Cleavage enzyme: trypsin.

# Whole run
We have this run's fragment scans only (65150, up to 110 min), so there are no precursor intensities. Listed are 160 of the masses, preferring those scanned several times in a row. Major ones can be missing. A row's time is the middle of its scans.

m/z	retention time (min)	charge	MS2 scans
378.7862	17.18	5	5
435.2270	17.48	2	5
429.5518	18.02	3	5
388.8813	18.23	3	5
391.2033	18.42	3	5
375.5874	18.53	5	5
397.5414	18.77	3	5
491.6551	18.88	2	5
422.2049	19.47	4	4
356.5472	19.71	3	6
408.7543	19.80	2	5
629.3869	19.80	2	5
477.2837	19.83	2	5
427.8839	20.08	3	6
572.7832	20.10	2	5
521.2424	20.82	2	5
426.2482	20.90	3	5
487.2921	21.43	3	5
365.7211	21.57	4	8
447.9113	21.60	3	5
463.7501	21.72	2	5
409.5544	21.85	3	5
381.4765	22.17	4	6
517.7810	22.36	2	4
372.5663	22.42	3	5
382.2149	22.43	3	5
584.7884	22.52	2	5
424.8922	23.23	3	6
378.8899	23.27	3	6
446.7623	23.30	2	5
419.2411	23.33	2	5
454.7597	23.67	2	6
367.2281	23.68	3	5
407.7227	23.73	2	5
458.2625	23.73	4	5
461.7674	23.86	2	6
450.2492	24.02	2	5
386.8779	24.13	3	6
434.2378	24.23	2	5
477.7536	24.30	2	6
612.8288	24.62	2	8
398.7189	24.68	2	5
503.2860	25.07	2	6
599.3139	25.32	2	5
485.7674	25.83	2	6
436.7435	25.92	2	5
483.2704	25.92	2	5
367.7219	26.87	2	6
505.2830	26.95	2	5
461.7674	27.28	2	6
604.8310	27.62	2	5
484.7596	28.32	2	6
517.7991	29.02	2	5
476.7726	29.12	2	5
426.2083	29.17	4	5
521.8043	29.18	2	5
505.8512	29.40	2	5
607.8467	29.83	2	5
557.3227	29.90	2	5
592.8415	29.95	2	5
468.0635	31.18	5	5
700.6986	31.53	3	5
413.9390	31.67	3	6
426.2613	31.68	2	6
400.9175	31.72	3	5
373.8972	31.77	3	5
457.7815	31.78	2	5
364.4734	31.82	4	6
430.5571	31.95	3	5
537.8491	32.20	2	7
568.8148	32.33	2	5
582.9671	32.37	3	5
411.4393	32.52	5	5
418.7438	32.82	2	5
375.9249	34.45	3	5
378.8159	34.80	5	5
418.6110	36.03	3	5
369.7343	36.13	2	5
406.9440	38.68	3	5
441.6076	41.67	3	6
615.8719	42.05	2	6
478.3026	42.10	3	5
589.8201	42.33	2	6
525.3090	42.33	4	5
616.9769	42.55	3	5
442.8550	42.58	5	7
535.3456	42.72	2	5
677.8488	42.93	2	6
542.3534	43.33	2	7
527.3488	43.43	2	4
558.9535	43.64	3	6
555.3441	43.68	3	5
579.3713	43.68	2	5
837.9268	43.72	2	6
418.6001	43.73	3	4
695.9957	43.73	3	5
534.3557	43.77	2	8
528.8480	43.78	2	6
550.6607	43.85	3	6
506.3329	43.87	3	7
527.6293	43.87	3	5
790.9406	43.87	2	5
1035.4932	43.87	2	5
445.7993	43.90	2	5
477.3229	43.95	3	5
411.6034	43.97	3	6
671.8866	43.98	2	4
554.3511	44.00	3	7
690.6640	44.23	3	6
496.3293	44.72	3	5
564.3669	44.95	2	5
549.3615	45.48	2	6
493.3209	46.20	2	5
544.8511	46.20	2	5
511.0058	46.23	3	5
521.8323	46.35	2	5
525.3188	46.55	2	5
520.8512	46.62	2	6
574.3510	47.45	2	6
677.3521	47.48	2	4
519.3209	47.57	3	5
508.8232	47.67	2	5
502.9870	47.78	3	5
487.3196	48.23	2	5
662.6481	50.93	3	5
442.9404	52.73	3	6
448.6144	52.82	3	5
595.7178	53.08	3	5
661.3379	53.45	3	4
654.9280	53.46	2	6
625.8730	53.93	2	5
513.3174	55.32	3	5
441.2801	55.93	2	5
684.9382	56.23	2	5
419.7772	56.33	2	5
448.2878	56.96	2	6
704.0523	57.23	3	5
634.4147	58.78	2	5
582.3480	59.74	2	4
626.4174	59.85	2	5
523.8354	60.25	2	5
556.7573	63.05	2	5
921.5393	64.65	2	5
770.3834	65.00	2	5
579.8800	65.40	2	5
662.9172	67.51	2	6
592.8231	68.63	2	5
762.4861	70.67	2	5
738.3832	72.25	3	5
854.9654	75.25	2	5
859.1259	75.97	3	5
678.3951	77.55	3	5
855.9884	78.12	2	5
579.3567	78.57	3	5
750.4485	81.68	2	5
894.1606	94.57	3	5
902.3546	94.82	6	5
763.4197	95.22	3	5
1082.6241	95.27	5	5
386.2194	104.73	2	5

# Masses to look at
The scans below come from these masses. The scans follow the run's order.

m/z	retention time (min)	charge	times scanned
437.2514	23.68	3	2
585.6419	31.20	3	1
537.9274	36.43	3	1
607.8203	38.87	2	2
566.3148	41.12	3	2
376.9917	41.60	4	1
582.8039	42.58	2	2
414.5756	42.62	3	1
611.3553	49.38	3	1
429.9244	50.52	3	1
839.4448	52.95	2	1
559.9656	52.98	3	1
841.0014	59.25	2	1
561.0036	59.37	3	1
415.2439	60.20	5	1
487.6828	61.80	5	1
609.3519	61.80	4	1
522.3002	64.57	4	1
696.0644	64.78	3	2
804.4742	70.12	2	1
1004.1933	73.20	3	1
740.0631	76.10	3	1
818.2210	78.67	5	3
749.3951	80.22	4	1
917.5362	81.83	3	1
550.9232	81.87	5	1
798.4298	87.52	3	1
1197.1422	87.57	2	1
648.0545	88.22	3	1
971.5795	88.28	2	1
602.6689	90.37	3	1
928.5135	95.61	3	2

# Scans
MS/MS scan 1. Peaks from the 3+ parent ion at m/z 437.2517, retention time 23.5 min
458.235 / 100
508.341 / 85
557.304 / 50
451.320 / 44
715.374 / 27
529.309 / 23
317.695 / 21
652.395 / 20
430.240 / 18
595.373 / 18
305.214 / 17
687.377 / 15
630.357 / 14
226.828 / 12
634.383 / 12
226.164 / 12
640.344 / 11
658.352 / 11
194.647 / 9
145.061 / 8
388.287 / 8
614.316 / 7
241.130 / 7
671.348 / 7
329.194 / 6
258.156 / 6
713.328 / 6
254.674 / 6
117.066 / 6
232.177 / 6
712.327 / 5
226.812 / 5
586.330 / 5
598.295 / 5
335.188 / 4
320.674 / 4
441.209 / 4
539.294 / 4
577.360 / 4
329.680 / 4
Marked peaks:
451.320 y1
226.164 y1^2+
508.341 y2
254.674 y2^2+
595.373 y3
652.395 y4
258.156 b2
329.194 b3
458.235 b4
557.304 b5
658.352 b6
329.680 b6^2+
715.374 b7
577.360 y3-18
634.383 y4-18
317.695 y4-18^2+
241.130 b2-17
441.209 b4-17
539.294 b5-18
640.344 b6-18
320.674 b6-18^2+
430.240 a4
529.309 a5
630.357 a6
687.377 a7
117.066 int(GS-28)
145.061 int(GS)
305.214 intact tag
Proposed sequence: TRAEVTGSGK(+304.21) (99%)

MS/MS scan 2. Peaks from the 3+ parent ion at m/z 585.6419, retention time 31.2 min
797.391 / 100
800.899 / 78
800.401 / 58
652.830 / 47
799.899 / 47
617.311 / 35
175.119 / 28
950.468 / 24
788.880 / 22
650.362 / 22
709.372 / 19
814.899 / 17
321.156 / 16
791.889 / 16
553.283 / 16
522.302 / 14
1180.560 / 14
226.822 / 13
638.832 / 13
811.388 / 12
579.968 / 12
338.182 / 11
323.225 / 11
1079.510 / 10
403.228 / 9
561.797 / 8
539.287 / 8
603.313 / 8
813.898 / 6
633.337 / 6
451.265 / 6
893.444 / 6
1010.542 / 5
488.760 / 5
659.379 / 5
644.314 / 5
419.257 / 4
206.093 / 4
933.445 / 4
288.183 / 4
Marked peaks:
175.119 y1
338.182 y2
451.265 y3
522.302 y4
650.362 y5
893.444 y7
950.468 y8
1079.510 y9
1180.560 y10
419.257 b1
288.183 b2^2+
403.228 b4^2+
488.760 b6^2+
553.283 b7^2+
617.311 b8^2+
652.830 b9^2+
709.372 b10^2+
321.156 y2-17
633.337 y5-17
933.445 y8-17
659.379 b3-17
644.314 b9-17^2+
579.968 precursor-17^3+
Proposed sequence: (+304.21)-NRTEGNEQAIYR (99%)

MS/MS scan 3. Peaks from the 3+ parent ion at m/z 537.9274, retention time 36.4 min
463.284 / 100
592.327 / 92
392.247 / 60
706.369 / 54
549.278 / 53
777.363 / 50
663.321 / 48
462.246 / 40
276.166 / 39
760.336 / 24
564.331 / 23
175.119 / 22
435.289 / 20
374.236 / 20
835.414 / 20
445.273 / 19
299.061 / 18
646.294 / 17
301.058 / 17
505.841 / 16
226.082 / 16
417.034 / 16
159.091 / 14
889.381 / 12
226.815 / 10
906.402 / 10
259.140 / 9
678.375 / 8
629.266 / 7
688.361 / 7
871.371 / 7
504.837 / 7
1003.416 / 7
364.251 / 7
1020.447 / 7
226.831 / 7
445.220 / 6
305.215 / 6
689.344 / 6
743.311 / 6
Marked peaks:
175.119 y1
276.166 y2
462.246 y3
549.278 y4
663.321 y5
777.363 y6
906.402 y7
1020.447 y8
392.247 b1
463.284 b2
592.327 b3
706.369 b4
835.414 b5
259.140 y2-17
445.220 y3-17
646.294 y5-17
760.336 y6-17
889.381 y7-17
1003.416 y8-17
445.273 b2-18
688.361 b4-18
689.344 b4-17
364.251 a1
435.289 a2
564.331 a3
678.375 a4
159.091 W immonium
305.215 intact tag
Proposed sequence: (+304.21)-SAENENNSWTR (99%)

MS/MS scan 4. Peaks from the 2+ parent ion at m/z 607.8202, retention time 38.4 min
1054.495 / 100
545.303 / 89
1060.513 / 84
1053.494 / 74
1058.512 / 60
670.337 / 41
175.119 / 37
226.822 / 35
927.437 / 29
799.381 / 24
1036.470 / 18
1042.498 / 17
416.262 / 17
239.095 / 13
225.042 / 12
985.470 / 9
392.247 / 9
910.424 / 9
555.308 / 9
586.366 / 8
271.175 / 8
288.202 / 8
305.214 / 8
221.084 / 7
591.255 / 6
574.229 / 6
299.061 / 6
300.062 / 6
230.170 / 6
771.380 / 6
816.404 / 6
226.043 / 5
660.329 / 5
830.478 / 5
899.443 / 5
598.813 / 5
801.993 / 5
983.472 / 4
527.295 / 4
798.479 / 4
Marked peaks:
175.119 y1
288.202 y2
416.262 y3
545.303 y4
660.329 y5
392.247 b1
555.308 b2
670.337 b3
799.381 b4
927.437 b5
271.175 y2-17
527.295 y4-18
771.380 a4
899.443 a5
598.813 precursor-18^2+
305.214 intact tag
Proposed sequence: (+304.21)-SYDEQIR (99%)

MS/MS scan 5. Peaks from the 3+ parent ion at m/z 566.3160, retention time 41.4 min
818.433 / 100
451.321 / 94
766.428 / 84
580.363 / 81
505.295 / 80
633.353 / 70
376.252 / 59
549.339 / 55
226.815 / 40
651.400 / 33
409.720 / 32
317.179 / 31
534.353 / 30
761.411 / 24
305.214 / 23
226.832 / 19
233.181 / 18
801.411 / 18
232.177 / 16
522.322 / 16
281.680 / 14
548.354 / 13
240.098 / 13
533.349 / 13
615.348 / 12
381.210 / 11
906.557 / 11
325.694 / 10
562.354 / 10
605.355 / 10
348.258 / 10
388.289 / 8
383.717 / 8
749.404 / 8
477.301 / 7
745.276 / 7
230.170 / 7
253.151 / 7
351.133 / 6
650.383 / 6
Marked peaks:
451.321 y1
580.363 y2
651.400 y3
766.428 y4
383.717 y4^2+
376.252 b1
505.295 b2
633.353 b3
761.411 b4
818.433 b5
562.354 y2-18
281.680 y2-18^2+
749.404 y4-17
615.348 b3-18
801.411 b5-17
348.258 a1
477.301 a2
605.355 a3
305.214 intact tag
Proposed sequence: (+304.21)-AEQQGIDAEK(+304.21) (99%)

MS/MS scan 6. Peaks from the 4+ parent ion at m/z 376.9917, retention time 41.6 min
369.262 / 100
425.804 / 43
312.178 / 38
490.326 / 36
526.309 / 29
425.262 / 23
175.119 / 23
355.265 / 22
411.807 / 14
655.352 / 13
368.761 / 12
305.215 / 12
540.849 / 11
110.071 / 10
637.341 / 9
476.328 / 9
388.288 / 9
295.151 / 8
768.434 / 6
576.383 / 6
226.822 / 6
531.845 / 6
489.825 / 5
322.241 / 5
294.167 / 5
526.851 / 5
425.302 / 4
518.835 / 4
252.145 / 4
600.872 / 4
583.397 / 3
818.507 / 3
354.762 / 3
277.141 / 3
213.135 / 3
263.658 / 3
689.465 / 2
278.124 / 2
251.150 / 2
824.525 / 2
Marked peaks:
175.119 y1
312.178 y2
425.262 y3
213.135 y3^2+
526.309 y4
263.658 y4^2+
655.352 y5
768.434 y6
369.262 b1^2+
425.804 b2^2+
490.326 b3^2+
540.849 b4^2+
294.167 y2-18
295.151 y2-17
637.341 y5-18
531.845 b4-18^2+
251.150 int(LH)
110.071 H immonium
305.215 intact tag
Proposed sequence: (+304.21)-K(+304.21)LETLHR (99%)

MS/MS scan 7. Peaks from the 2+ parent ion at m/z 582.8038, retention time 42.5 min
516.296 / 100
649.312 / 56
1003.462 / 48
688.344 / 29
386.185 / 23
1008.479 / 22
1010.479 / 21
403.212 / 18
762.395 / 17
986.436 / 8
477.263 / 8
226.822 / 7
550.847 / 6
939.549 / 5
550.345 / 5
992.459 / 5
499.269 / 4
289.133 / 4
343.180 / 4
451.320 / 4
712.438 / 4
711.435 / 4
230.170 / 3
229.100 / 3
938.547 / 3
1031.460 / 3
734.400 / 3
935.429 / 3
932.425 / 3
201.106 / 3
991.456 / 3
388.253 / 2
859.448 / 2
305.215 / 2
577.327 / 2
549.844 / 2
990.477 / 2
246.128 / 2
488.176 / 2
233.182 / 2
Marked peaks:
403.212 y3
516.296 y4
688.344 y6
477.263 b2
649.312 b4
762.395 b5
859.448 b6
289.133 y2-17
386.185 y3-17
499.269 y4-17
734.400 a5
201.106 int(PM-28)
229.100 int(PM)
305.215 intact tag
Proposed sequence: (+304.21)-GDGDIPMR (99%)

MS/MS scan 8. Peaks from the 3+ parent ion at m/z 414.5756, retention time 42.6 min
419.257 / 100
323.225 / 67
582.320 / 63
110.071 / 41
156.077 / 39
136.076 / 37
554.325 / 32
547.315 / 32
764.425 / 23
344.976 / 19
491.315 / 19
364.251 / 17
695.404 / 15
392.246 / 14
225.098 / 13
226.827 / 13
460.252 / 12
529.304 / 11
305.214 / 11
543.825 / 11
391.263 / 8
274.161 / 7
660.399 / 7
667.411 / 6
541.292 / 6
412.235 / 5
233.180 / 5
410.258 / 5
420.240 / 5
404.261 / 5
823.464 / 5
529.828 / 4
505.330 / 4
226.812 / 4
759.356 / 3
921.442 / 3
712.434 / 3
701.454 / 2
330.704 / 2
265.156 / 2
Marked peaks:
582.320 y5
695.404 y6
419.257 b1
547.315 b2
660.399 b3
823.464 b4
529.304 b2-18
391.263 a1
136.076 Y immonium
305.214 intact tag
Proposed sequence: (+304.21)-NQIYISTV (65%) or other (35%)

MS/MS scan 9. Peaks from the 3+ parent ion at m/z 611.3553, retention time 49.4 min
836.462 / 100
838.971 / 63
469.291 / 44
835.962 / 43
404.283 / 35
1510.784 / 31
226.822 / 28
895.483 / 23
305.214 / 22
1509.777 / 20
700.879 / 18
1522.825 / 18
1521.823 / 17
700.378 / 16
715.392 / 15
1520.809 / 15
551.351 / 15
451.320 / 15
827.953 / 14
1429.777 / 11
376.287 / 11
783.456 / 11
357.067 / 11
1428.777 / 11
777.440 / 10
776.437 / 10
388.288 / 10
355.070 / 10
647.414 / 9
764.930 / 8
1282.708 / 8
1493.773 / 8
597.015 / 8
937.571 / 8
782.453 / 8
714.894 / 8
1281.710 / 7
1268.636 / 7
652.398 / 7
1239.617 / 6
Marked peaks:
451.320 y1
937.571 y6
469.291 y6^2+
1281.710 y9
1428.777 y10
714.894 y10^2+
404.283 b1
551.351 b2
652.398 b3
895.483 b5
647.414 y3-17
376.287 a1
305.214 intact tag
1282.708 y9 M+1
1429.777 y10 M+1
Proposed sequence: (+304.21)-VFTQDATTGRK(+304.21) (99%)

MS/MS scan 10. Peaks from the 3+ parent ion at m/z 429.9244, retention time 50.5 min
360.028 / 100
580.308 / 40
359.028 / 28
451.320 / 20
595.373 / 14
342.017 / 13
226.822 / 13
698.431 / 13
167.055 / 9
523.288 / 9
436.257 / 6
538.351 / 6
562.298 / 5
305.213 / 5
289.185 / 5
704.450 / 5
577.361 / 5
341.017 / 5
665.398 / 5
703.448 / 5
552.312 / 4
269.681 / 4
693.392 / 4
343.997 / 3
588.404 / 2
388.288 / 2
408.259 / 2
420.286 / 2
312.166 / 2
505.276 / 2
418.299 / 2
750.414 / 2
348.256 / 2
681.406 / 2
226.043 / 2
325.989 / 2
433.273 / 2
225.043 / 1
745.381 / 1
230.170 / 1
Marked peaks:
451.320 y1
538.351 y2
269.681 y2^2+
595.373 y3
436.257 b1
523.288 b2
580.308 b3
693.392 b4
750.414 b5
577.361 y3-18
289.185 y3-18^2+
505.276 b2-18
562.298 b3-18
408.259 a1
552.312 a3
665.398 a4
305.213 intact tag
Proposed sequence: (+304.21)-MSGIGSK(+304.21) (99%)

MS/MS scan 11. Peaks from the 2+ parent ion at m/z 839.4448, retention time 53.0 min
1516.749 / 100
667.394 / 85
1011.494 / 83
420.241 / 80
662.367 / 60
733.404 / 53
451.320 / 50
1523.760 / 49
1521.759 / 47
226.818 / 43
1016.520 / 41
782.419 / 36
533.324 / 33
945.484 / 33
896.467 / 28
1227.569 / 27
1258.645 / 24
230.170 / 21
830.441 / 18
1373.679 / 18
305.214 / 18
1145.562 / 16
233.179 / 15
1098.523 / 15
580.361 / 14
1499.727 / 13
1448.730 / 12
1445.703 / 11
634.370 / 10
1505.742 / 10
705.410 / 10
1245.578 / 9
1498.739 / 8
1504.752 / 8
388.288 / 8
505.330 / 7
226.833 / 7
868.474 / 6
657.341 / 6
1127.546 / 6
Marked peaks:
451.320 y1
580.361 y2
667.394 y3
782.419 y4
945.484 y5
1016.520 y6
1145.562 y7
1258.645 y8
420.241 b1
533.324 b2
662.367 b3
733.404 b4
896.467 b5
1011.494 b6
1098.523 b7
1227.569 b8
1127.546 y7-18
505.330 a2
634.370 a3
705.410 a4
868.474 a5
830.441 precursor-18^2+
305.214 intact tag
Proposed sequence: (+304.21)-DIEAYDSEK(+304.21) (99%)

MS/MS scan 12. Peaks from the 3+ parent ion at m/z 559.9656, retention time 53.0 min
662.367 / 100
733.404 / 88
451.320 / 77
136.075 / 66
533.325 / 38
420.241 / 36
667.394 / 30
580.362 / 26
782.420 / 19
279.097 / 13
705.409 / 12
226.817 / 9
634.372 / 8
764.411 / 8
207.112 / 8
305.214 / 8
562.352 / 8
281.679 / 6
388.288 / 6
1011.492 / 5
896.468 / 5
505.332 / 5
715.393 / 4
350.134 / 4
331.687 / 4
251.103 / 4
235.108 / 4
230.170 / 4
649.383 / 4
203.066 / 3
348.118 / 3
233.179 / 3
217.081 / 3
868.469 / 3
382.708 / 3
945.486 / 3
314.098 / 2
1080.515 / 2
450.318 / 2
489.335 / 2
Same neutral mass as scan 11, at another charge and at about the same time. The peaks in common include that scan's b4, b5, b6, y1, y2, y3, y4 and y5.
Marked peaks:
451.320 y1
580.362 y2
667.394 y3
782.420 y4
945.486 y5
420.241 b1
533.325 b2
662.367 b3
733.404 b4
896.468 b5
1011.492 b6
562.352 y2-18
281.679 y2-18^2+
649.383 y3-18
764.411 y4-18
382.708 y4-18^2+
715.393 b4-18
1080.515 b7-18
505.332 a2
634.372 a3
705.409 a4
868.469 a5
203.066 int(DS)
207.112 int(AY-28)
217.081 int(SE)
235.108 int(AY)
251.103 int(YD-28)
279.097 int(YD)
350.134 int(AYD)
136.075 Y immonium
305.214 intact tag
Proposed sequence: (+304.21)-DIEAYDSEK(+304.21) (99%)

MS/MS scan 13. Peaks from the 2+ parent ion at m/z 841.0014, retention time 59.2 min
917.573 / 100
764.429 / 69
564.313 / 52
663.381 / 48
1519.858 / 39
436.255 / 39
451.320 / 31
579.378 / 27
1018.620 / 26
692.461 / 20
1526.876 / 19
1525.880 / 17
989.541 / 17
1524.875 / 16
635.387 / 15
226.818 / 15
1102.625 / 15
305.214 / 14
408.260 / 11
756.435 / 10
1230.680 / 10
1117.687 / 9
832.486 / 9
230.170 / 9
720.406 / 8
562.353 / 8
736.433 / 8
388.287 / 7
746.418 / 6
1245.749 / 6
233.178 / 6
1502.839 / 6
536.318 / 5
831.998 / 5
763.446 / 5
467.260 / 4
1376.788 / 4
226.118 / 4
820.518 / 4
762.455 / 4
Marked peaks:
451.320 y1
579.378 y2
692.461 y3
820.518 y4
917.573 y5
1018.620 y6
1117.687 y7
1245.749 y8
436.255 b1
564.313 b2
663.381 b3
764.429 b4
989.541 b6
1102.625 b7
1230.680 b8
562.353 y2-17
746.418 b4-18
408.260 a1
536.318 a2
635.387 a3
736.433 a4
831.998 precursor-18^2+
832.486 precursor-17^2+
226.118 int(PQ)
467.260 int(PQIQ)
305.214 intact tag
Proposed sequence: (+304.21)-MQVTPQIQK(+304.21) (99%)

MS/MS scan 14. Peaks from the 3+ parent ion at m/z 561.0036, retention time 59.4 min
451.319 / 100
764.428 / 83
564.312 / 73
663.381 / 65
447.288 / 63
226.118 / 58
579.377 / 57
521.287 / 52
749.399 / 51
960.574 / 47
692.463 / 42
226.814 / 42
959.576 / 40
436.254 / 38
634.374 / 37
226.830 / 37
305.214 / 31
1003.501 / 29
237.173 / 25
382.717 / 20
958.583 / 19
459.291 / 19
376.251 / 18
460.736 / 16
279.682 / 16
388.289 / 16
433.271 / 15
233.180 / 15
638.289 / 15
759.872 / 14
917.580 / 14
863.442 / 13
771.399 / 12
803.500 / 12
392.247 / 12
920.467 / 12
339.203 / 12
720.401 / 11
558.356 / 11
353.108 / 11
Same neutral mass as scan 13, in a different charge state and at about the same time. The peaks in common include that scan's b1, b2, b3, b4, y1, y2, y3 and y5.
Marked peaks:
451.319 y1
579.377 y2
692.463 y3
917.580 y5
459.291 y5^2+
436.254 b1
564.312 b2
663.381 b3
764.428 b4
803.500 y4-17
339.203 int(PQI)
305.214 intact tag
Proposed sequence: (+304.21)-MQVTPQIQK(+304.21) (99%)

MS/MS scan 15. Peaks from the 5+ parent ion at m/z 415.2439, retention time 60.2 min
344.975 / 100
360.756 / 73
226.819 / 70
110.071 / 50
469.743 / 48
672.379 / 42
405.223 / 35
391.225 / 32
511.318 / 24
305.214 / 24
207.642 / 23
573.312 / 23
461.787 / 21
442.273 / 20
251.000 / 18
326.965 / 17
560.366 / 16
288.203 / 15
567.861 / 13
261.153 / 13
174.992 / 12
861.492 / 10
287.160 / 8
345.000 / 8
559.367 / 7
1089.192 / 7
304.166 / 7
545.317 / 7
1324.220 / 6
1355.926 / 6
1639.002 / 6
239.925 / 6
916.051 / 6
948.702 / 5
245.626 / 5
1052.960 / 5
Marked peaks:
360.756 y3^2+
461.787 y5^2+
511.318 y6^2+
567.861 y7^2+
442.273 b1
573.312 b2
287.160 b2^2+
672.379 b3
405.223 b4^2+
469.743 b5^2+
545.317 a2
110.071 H immonium
305.214 intact tag
Proposed sequence: (+304.21)-HMVHELVSN(+0.98)LRK(+304.21) (98%)

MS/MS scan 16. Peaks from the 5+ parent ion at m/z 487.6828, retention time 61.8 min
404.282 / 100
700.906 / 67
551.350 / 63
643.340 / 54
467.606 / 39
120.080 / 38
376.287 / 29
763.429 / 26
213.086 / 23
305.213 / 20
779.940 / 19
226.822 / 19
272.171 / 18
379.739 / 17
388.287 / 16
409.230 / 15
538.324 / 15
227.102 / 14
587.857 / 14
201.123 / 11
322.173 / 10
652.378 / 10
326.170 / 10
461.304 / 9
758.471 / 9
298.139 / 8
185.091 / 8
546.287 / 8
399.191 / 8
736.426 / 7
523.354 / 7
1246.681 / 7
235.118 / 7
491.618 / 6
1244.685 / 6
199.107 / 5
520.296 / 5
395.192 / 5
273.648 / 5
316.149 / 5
Marked peaks:
272.171 y2
409.230 y3
546.287 y4
273.648 y4^2+
643.340 y5
322.173 y5^2+
538.324 y6^2+
587.857 y7^2+
652.378 y8^2+
700.906 y9^2+
467.606 y9^3+
736.426 y10^2+
779.940 y11^2+
520.296 y11^3+
404.282 b1
551.350 b2
763.429 b4
376.287 a1
523.354 a2
185.091 int(PD-28)
199.107 int(PE-28)
201.123 int(LS)
213.086 int(PD)
227.102 int(PE)
235.118 int(PH)
298.139 int(APE)
316.149 int(DLS)
326.170 int(PDL)
758.471 int(PEVK(+304.21))
120.080 F immonium
305.213 intact tag
Proposed sequence: (+304.21)-VFPDLSAPEVK(+304.21)PHHPR (99%)

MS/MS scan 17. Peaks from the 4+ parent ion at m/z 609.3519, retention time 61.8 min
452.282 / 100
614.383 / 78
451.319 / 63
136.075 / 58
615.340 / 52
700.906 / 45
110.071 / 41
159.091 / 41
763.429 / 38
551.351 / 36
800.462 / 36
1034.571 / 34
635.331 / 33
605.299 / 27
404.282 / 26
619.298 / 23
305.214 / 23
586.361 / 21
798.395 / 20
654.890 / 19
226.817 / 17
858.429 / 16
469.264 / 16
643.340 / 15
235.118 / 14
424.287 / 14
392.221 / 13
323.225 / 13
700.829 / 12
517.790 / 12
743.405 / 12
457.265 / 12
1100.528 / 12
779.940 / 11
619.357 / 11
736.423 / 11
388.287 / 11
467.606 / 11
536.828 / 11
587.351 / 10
The same neutral mass as scan 16, at another charge and at about the same time. The peaks in common include scan 16's b1, b2, b4, y5, y9^2+, y9^3+, y10^2+ and y11^2+.
Marked peaks:
643.340 y5
700.906 y9^2+
467.606 y9^3+
736.423 y10^2+
779.940 y11^2+
404.282 b1
551.351 b2
763.429 b4
110.071 H immonium
305.214 intact tag
Proposed sequence: (+304.21)-VFPDLSAPEVK(+304.21)PHHPR (90%)
Likely interfering peptide: (+304.21)-FYQDGQGHYPHWYK(+304.21) (4+), giving y1 451.319, y2 614.383, b2 615.340, b3 743.405, y3 800.462, b4 858.429, y5 1034.571, b7 1100.528

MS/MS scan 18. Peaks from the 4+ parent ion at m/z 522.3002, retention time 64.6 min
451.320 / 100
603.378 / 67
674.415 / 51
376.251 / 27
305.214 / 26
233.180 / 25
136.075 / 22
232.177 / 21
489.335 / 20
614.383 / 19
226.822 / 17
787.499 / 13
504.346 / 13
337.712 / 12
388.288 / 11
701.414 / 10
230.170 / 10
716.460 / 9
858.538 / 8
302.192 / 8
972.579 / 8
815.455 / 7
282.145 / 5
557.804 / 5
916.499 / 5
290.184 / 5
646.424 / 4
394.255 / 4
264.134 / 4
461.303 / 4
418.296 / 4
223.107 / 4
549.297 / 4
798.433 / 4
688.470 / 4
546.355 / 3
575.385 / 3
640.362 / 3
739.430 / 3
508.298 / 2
Marked peaks:
451.320 y1
614.383 y2
701.414 y3
815.455 y4
916.499 y5
557.804 y7^2+
376.251 b1
489.335 b2
603.378 b3
674.415 b4
787.499 b5
858.538 b6
972.579 b7
798.433 y4-17
549.297 y7-17^2+
575.385 a3
646.424 a4
136.075 Y immonium
305.214 intact tag
Proposed sequence: (+304.21)-AINALANPTTNSYK(+304.21) (99%)

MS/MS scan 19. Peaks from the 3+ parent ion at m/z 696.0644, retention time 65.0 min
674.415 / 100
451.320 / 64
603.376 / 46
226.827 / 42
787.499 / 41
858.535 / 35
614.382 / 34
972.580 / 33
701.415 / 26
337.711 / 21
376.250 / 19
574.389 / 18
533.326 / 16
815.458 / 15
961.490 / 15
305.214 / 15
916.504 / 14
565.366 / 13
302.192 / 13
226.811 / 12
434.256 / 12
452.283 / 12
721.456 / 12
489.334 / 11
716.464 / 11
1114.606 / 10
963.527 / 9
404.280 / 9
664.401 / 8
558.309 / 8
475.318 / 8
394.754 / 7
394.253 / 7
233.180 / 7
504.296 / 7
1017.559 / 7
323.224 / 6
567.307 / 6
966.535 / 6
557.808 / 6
Same neutral mass as scan 18, in a different charge state and at about the same time. The peaks in common include scan 18's b6, b7, y1, y2, y3, y4, y5 and y7^2+.
Marked peaks:
451.320 y1
614.382 y2
701.415 y3
815.458 y4
916.504 y5
1017.559 y6
1114.606 y7
557.808 y7^2+
376.250 b1
489.334 b2
603.376 b3
674.415 b4
787.499 b5
858.535 b6
972.580 b7
305.214 intact tag
Proposed sequence: (+304.21)-AINALANPTTNSYK(+304.21) (99%)

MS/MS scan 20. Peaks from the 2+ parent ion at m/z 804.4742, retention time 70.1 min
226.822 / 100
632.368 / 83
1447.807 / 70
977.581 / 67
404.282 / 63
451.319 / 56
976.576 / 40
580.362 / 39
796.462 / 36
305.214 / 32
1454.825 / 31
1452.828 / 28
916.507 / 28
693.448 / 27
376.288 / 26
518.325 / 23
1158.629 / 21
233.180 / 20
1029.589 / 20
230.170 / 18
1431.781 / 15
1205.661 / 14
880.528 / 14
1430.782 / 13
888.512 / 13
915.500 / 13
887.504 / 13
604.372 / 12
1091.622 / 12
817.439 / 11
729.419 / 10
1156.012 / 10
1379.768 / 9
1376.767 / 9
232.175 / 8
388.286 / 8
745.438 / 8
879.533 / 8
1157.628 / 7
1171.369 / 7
Marked peaks:
451.319 y1
580.362 y2
693.448 y3
879.533 y4
976.576 y5
404.282 b1
518.325 b2
632.368 b3
729.419 b4
915.500 b5
1157.628 b7
376.288 a1
604.372 a3
887.504 a5
305.214 intact tag
888.512 a5 M+1
Proposed sequence: (+304.21)-VNNPWLEK(+304.21) (99%)

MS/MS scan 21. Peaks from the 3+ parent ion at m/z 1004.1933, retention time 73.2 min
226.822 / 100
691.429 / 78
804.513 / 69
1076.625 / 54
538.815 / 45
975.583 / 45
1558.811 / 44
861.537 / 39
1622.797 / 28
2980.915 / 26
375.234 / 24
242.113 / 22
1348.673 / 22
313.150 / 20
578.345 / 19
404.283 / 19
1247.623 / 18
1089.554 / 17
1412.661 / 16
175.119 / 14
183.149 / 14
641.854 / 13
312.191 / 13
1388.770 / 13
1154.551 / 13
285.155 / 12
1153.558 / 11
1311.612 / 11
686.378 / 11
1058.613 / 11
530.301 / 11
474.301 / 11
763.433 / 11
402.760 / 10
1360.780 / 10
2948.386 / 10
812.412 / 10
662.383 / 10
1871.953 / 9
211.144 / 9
Marked peaks:
175.119 y1
375.234 y3
474.301 y4
662.383 y6
763.433 y7
1153.558 y10
1311.612 y12
1412.661 y13
1622.797 y15
404.283 b1
578.345 b3
691.429 b4
804.513 b5
861.537 b6
975.583 b7
1076.625 b8
1388.770 b12
1089.554 y10-64
1247.623 y12-64
1348.673 y13-64
1558.811 y15-64
1058.613 b8-18
1360.780 a12
183.149 int(PI-28)
211.144 int(PI)
242.113 int(PSG)
285.155 int(LGN)
312.191 int(PIT)
313.150 int(NTP)
Proposed sequence: (+304.21)-VSSLLGNTPSGAPITSANEM(+15.99)TSTVTVR (99%)

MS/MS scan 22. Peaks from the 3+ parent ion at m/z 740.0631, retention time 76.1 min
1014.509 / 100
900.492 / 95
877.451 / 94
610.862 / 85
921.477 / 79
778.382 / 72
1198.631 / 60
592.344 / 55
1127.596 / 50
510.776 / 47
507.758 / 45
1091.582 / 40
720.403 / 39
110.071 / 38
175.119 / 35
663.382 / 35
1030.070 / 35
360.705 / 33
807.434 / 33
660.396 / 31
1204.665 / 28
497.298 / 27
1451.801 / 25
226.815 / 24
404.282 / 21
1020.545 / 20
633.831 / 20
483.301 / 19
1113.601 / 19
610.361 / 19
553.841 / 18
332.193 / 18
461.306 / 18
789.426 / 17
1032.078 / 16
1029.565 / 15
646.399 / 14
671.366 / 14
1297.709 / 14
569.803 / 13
Marked peaks:
175.119 y1
778.382 y6
877.451 y7
1014.509 y8
507.758 y8^2+
1127.596 y9
1198.631 y10
1297.709 y11
404.282 b1
461.306 b2
592.344 b3
663.382 b4
720.403 b5
807.434 b6
921.477 b7
1020.545 b8
1091.582 b9
1204.665 b10
671.366 b11^2+
789.426 b6-18
110.071 H immonium
Proposed sequence: (+304.21)-VGMAGSNVALHVNNLFDR (99%)

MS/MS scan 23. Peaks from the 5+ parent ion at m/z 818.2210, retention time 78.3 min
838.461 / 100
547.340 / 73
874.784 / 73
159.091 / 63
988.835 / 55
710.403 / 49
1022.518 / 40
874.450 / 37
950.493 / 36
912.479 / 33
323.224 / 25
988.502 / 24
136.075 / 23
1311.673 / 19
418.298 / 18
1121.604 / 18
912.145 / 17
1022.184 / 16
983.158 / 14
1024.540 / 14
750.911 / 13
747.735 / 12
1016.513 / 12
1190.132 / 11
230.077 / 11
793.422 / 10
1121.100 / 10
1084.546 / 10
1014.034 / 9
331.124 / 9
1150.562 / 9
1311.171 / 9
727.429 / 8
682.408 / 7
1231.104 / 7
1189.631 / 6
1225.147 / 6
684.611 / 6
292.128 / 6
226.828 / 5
Marked peaks: -
Proposed sequence: no peptide assigned

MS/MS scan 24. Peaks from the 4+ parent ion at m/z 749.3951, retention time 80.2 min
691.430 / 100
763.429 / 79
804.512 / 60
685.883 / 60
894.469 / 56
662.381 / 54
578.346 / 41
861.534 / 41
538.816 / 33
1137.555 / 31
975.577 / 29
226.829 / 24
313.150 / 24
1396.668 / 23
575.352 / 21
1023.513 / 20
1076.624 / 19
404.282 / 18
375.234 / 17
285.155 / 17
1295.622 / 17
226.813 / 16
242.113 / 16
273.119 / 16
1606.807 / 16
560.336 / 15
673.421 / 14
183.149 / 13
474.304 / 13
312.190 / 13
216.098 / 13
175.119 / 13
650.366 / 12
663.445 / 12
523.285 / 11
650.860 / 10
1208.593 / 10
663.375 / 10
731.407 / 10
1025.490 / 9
Against scan 21, the neutral mass is about 16.01 Da lighter. Shared peaks include that scan's b6, b7, b8, y1, y3, y4, y6 and y7. Moved by the same mass: scan 21's y10 to 1137.555, y12 to 1295.622, y13 to 1396.668, y15 to 1606.807.
Marked peaks:
175.119 y1
375.234 y3
474.304 y4
575.352 y5
662.381 y6
763.429 y7
894.469 y8
1023.513 y9
1137.555 y10
1208.593 y11
1295.622 y12
1396.668 y13
1606.807 y15
404.282 b1
578.346 b3
691.430 b4
804.512 b5
861.534 b6
975.577 b7
1076.624 b8
560.336 b3-18
673.421 b4-18
216.098 int(NT)
242.113 int(PSG)
273.119 int(GNT)
285.155 int(LGN)
312.190 int(PIT)
313.150 int(NTP)
523.285 int(PSGAPI)
Proposed sequence: (+304.21)-VSSLLGNTPSGAPITSANEMTSTVTVR (99%)

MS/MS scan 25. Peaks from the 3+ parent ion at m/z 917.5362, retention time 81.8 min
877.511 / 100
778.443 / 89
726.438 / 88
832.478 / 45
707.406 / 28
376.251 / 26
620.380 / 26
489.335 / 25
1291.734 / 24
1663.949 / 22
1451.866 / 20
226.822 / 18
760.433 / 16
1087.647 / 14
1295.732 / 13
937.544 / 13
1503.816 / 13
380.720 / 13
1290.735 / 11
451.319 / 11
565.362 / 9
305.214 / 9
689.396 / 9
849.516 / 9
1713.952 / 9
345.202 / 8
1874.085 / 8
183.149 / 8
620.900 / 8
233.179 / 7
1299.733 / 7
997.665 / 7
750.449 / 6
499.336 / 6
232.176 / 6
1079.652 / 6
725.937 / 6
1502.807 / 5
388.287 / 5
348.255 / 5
Marked peaks:
451.319 y1
565.362 y2
997.665 y3
499.336 y3^2+
1451.866 y7
726.438 y7^2+
1663.949 y9
832.478 y9^2+
1874.085 y11
937.544 y11^2+
376.251 b1
489.335 b2
620.380 b3
707.406 b4
778.443 b5
877.511 b6
1087.647 b8
1299.733 b10
689.396 b4-18
760.433 b5-18
348.255 a1
750.449 a5
849.516 a6
305.214 intact tag
Proposed sequence: (+304.21)-ALMSAVPIPDPDLEK(+304.21)NK(+304.21) (99%)

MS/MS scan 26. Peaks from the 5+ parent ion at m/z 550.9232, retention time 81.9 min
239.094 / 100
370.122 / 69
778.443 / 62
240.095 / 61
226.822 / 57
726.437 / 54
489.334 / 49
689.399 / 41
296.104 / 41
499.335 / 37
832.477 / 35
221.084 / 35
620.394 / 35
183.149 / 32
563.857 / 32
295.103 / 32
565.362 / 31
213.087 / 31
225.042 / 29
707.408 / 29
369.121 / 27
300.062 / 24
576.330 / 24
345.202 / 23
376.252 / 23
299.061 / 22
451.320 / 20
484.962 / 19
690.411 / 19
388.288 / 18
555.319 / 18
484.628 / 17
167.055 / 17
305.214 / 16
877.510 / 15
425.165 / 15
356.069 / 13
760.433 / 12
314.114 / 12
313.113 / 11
The same neutral mass as scan 25, in a different charge state and at about the same time. Recurring here: that scan's b4, b5, b6, y1, y2, y3^2+, y7^2+ and y9^2+.
Marked peaks:
451.320 y1
565.362 y2
499.335 y3^2+
563.857 y4^2+
620.394 y5^2+
726.437 y7^2+
484.628 y7^3+
832.477 y9^2+
555.319 y9^3+
376.252 b1
489.334 b2
707.408 b4
778.443 b5
877.510 b6
689.399 b4-18
760.433 b5-18
213.087 int(PD)
425.165 int(PDPD)
305.214 intact tag
484.962 y7^3+ M+1
Proposed sequence: (+304.21)-ALMSAVPIPDPDLEK(+304.21)NK(+304.21) (99%)

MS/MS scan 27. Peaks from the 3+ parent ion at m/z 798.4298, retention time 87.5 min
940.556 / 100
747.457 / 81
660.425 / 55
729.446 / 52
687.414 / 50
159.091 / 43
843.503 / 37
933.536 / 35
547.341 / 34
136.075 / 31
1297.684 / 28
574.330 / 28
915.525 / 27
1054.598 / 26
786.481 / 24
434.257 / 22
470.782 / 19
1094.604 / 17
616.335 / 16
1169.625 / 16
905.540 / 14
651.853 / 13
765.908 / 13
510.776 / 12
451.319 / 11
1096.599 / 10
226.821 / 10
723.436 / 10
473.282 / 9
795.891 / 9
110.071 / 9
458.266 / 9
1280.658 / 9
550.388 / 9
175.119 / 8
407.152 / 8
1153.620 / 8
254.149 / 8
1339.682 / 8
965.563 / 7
Marked peaks:
175.119 y1
473.282 y4
574.330 y5
687.414 y6
786.481 y7
843.503 y8
940.556 y9
470.782 y9^2+
1054.598 y10
1169.625 y11
1297.684 y13
434.257 b1
547.341 b2
660.425 b3
747.457 b4
933.536 b5
1096.599 b6
1153.620 b7
1339.682 b9
1280.658 y13-17
729.446 b4-18
915.525 b5-18
905.540 a5
254.149 int(PGV)
407.152 int(YGAD)
136.075 Y immonium
159.091 W immonium
Proposed sequence: (+304.21)-EILSWYGADNPGVLTNLAR (99%)

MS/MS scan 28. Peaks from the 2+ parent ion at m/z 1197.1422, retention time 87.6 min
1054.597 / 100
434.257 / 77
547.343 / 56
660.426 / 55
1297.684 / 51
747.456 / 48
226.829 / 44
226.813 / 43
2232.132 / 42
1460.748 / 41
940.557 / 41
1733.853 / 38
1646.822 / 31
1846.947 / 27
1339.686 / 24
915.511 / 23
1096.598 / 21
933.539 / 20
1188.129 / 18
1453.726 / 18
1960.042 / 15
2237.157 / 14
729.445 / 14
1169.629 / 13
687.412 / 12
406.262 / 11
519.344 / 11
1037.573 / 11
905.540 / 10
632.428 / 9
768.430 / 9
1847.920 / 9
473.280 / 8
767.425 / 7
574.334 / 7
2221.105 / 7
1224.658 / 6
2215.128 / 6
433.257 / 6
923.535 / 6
The same neutral mass as scan 27, in a different charge state and at about the same time. Recurring here: that scan's b9, y4, y5, y6, y9, y10, y11 and y13.
Marked peaks:
473.280 y4
574.334 y5
687.412 y6
940.557 y9
1054.597 y10
1169.629 y11
1297.684 y13
1460.748 y14
1646.822 y15
1733.853 y16
1846.947 y17
1960.042 y18
434.257 b1
547.343 b2
660.426 b3
747.456 b4
933.539 b5
1096.598 b6
1224.658 b8
1339.686 b9
1453.726 b10
923.535 y9-17
1037.573 y10-17
729.445 b4-18
406.262 a1
519.344 a2
632.428 a3
905.540 a5
1188.129 precursor-18^2+
Proposed sequence: (+304.21)-EILSWYGADNPGVLTNLAR (99%)

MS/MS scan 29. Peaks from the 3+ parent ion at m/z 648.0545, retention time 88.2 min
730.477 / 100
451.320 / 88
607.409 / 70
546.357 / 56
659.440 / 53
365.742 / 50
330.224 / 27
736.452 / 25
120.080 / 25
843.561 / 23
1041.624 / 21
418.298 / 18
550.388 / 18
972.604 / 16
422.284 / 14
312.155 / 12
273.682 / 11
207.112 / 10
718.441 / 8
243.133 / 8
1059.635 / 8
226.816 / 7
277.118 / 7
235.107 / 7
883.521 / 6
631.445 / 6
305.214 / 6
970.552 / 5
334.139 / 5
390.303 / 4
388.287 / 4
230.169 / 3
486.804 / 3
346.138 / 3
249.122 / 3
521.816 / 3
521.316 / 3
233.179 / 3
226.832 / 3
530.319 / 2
Marked peaks:
451.320 y1
550.388 y2
607.409 y3
736.452 y4
883.521 y5
970.552 y6
418.298 b1
546.357 b2
659.440 b3
730.477 b4
843.561 b5
972.604 b6
1059.635 b7
718.441 y4-18
1041.624 b7-18
390.303 a1
631.445 a3
207.112 int(SF-28)
235.107 int(SF)
243.133 int(LE)
249.122 int(FE-28)
277.118 int(FE)
334.139 int(FEG)
120.080 F immonium
305.214 intact tag
Proposed sequence: (+304.21)-IQIALESFEGVK(+304.21) (99%)

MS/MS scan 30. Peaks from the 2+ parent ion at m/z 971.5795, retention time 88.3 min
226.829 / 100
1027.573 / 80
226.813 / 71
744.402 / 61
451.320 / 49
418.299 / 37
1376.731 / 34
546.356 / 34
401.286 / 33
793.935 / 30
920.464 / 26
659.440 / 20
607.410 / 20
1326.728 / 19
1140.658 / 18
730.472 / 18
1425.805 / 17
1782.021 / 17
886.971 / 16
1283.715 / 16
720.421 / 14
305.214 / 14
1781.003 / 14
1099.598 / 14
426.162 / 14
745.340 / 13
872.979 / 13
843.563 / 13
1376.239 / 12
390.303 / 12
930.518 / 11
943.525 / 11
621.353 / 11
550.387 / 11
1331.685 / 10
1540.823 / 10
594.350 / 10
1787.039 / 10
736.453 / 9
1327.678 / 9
Same neutral mass as scan 29, at another charge and at about the same time. Shared peaks include that scan's b2, b3, b4, b5, y1, y2, y3 and y4.
Marked peaks:
451.320 y1
550.387 y2
607.410 y3
736.453 y4
1099.598 y7
1283.715 y9
418.299 b1
546.356 b2
659.440 b3
730.472 b4
843.563 b5
390.303 a1
305.214 intact tag
Proposed sequence: (+304.21)-IQIALESFEGVK(+304.21) (99%)

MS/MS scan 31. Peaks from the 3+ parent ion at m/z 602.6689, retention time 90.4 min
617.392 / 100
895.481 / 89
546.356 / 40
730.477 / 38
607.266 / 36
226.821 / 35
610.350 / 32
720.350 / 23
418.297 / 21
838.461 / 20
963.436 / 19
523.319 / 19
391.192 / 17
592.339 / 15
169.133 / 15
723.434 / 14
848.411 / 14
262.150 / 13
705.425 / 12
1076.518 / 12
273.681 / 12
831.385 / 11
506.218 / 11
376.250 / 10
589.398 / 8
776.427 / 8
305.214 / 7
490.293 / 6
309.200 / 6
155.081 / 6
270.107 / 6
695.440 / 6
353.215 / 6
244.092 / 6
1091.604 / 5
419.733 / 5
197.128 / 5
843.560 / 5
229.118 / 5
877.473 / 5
Marked peaks:
262.150 y2
391.192 y3
506.218 y4
607.266 y5
720.350 y6
848.411 y7
963.436 y8
1076.518 y9
418.297 b1
546.356 b2
617.392 b3
730.477 b4
843.560 b5
831.385 y7-17
589.398 a3
229.118 int(LD)
244.092 int(DQ)
305.214 intact tag
Proposed sequence: (+304.21)-IQAILDQLTDESR (99%)

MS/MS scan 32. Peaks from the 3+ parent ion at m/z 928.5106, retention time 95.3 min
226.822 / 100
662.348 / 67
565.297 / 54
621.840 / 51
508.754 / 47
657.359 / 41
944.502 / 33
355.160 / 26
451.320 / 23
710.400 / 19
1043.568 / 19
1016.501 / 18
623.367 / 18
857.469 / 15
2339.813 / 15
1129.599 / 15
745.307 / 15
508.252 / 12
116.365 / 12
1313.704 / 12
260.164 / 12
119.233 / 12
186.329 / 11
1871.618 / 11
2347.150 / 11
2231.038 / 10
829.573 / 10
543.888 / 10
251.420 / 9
Marked peaks:
451.320 y1
623.367 y3
710.400 y4
857.469 y5
944.502 y6
1043.568 y7
662.348 b3
1016.501 b6
1129.599 b7
1313.704 b9
355.160 int(PQE)
Proposed sequence: (+304.21)-EPMPQELIAAGVSLVSFSGDK(+304.21) (99%)

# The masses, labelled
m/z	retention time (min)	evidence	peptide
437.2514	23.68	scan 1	TRAEVTGSGK(+304.21)
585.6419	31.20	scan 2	(+304.21)-NRTEGNEQAIYR
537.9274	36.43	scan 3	(+304.21)-SAENENNSWTR
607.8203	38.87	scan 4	(+304.21)-SYDEQIR
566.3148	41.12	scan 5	(+304.21)-AEQQGIDAEK(+304.21)
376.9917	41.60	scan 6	(+304.21)-K(+304.21)LETLHR
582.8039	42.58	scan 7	(+304.21)-GDGDIPMR
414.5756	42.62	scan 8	(+304.21)-NQIYISTV (uncertain)
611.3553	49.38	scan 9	(+304.21)-VFTQDATTGRK(+304.21)
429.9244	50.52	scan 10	(+304.21)-MSGIGSK(+304.21)
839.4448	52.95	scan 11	(+304.21)-DIEAYDSEK(+304.21)
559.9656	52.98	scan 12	(+304.21)-DIEAYDSEK(+304.21)
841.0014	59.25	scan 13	(+304.21)-MQVTPQIQK(+304.21)
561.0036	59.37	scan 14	(+304.21)-MQVTPQIQK(+304.21)
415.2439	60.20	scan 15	(+304.21)-HMVHELVSN(+0.98)LRK(+304.21)
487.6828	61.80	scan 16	(+304.21)-VFPDLSAPEVK(+304.21)PHHPR
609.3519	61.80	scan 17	(+304.21)-VFPDLSAPEVK(+304.21)PHHPR
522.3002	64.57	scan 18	(+304.21)-AINALANPTTNSYK(+304.21)
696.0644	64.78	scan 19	(+304.21)-AINALANPTTNSYK(+304.21)
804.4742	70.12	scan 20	(+304.21)-VNNPWLEK(+304.21)
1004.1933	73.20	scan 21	(+304.21)-VSSLLGNTPSGAPITSANEM(+15.99)TSTVTVR
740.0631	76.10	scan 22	(+304.21)-VGMAGSNVALHVNNLFDR
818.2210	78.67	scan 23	unknown
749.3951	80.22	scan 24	(+304.21)-VSSLLGNTPSGAPITSANEMTSTVTVR
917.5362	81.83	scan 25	(+304.21)-ALMSAVPIPDPDLEK(+304.21)NK(+304.21)
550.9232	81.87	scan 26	(+304.21)-ALMSAVPIPDPDLEK(+304.21)NK(+304.21)
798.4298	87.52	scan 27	(+304.21)-EILSWYGADNPGVLTNLAR
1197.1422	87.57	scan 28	(+304.21)-EILSWYGADNPGVLTNLAR
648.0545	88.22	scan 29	(+304.21)-IQIALESFEGVK(+304.21)
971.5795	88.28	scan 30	(+304.21)-IQIALESFEGVK(+304.21)
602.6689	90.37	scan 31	(+304.21)-IQAILDQLTDESR
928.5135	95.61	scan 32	(+304.21)-EPMPQELIAAGVSLVSFSGDK(+304.21)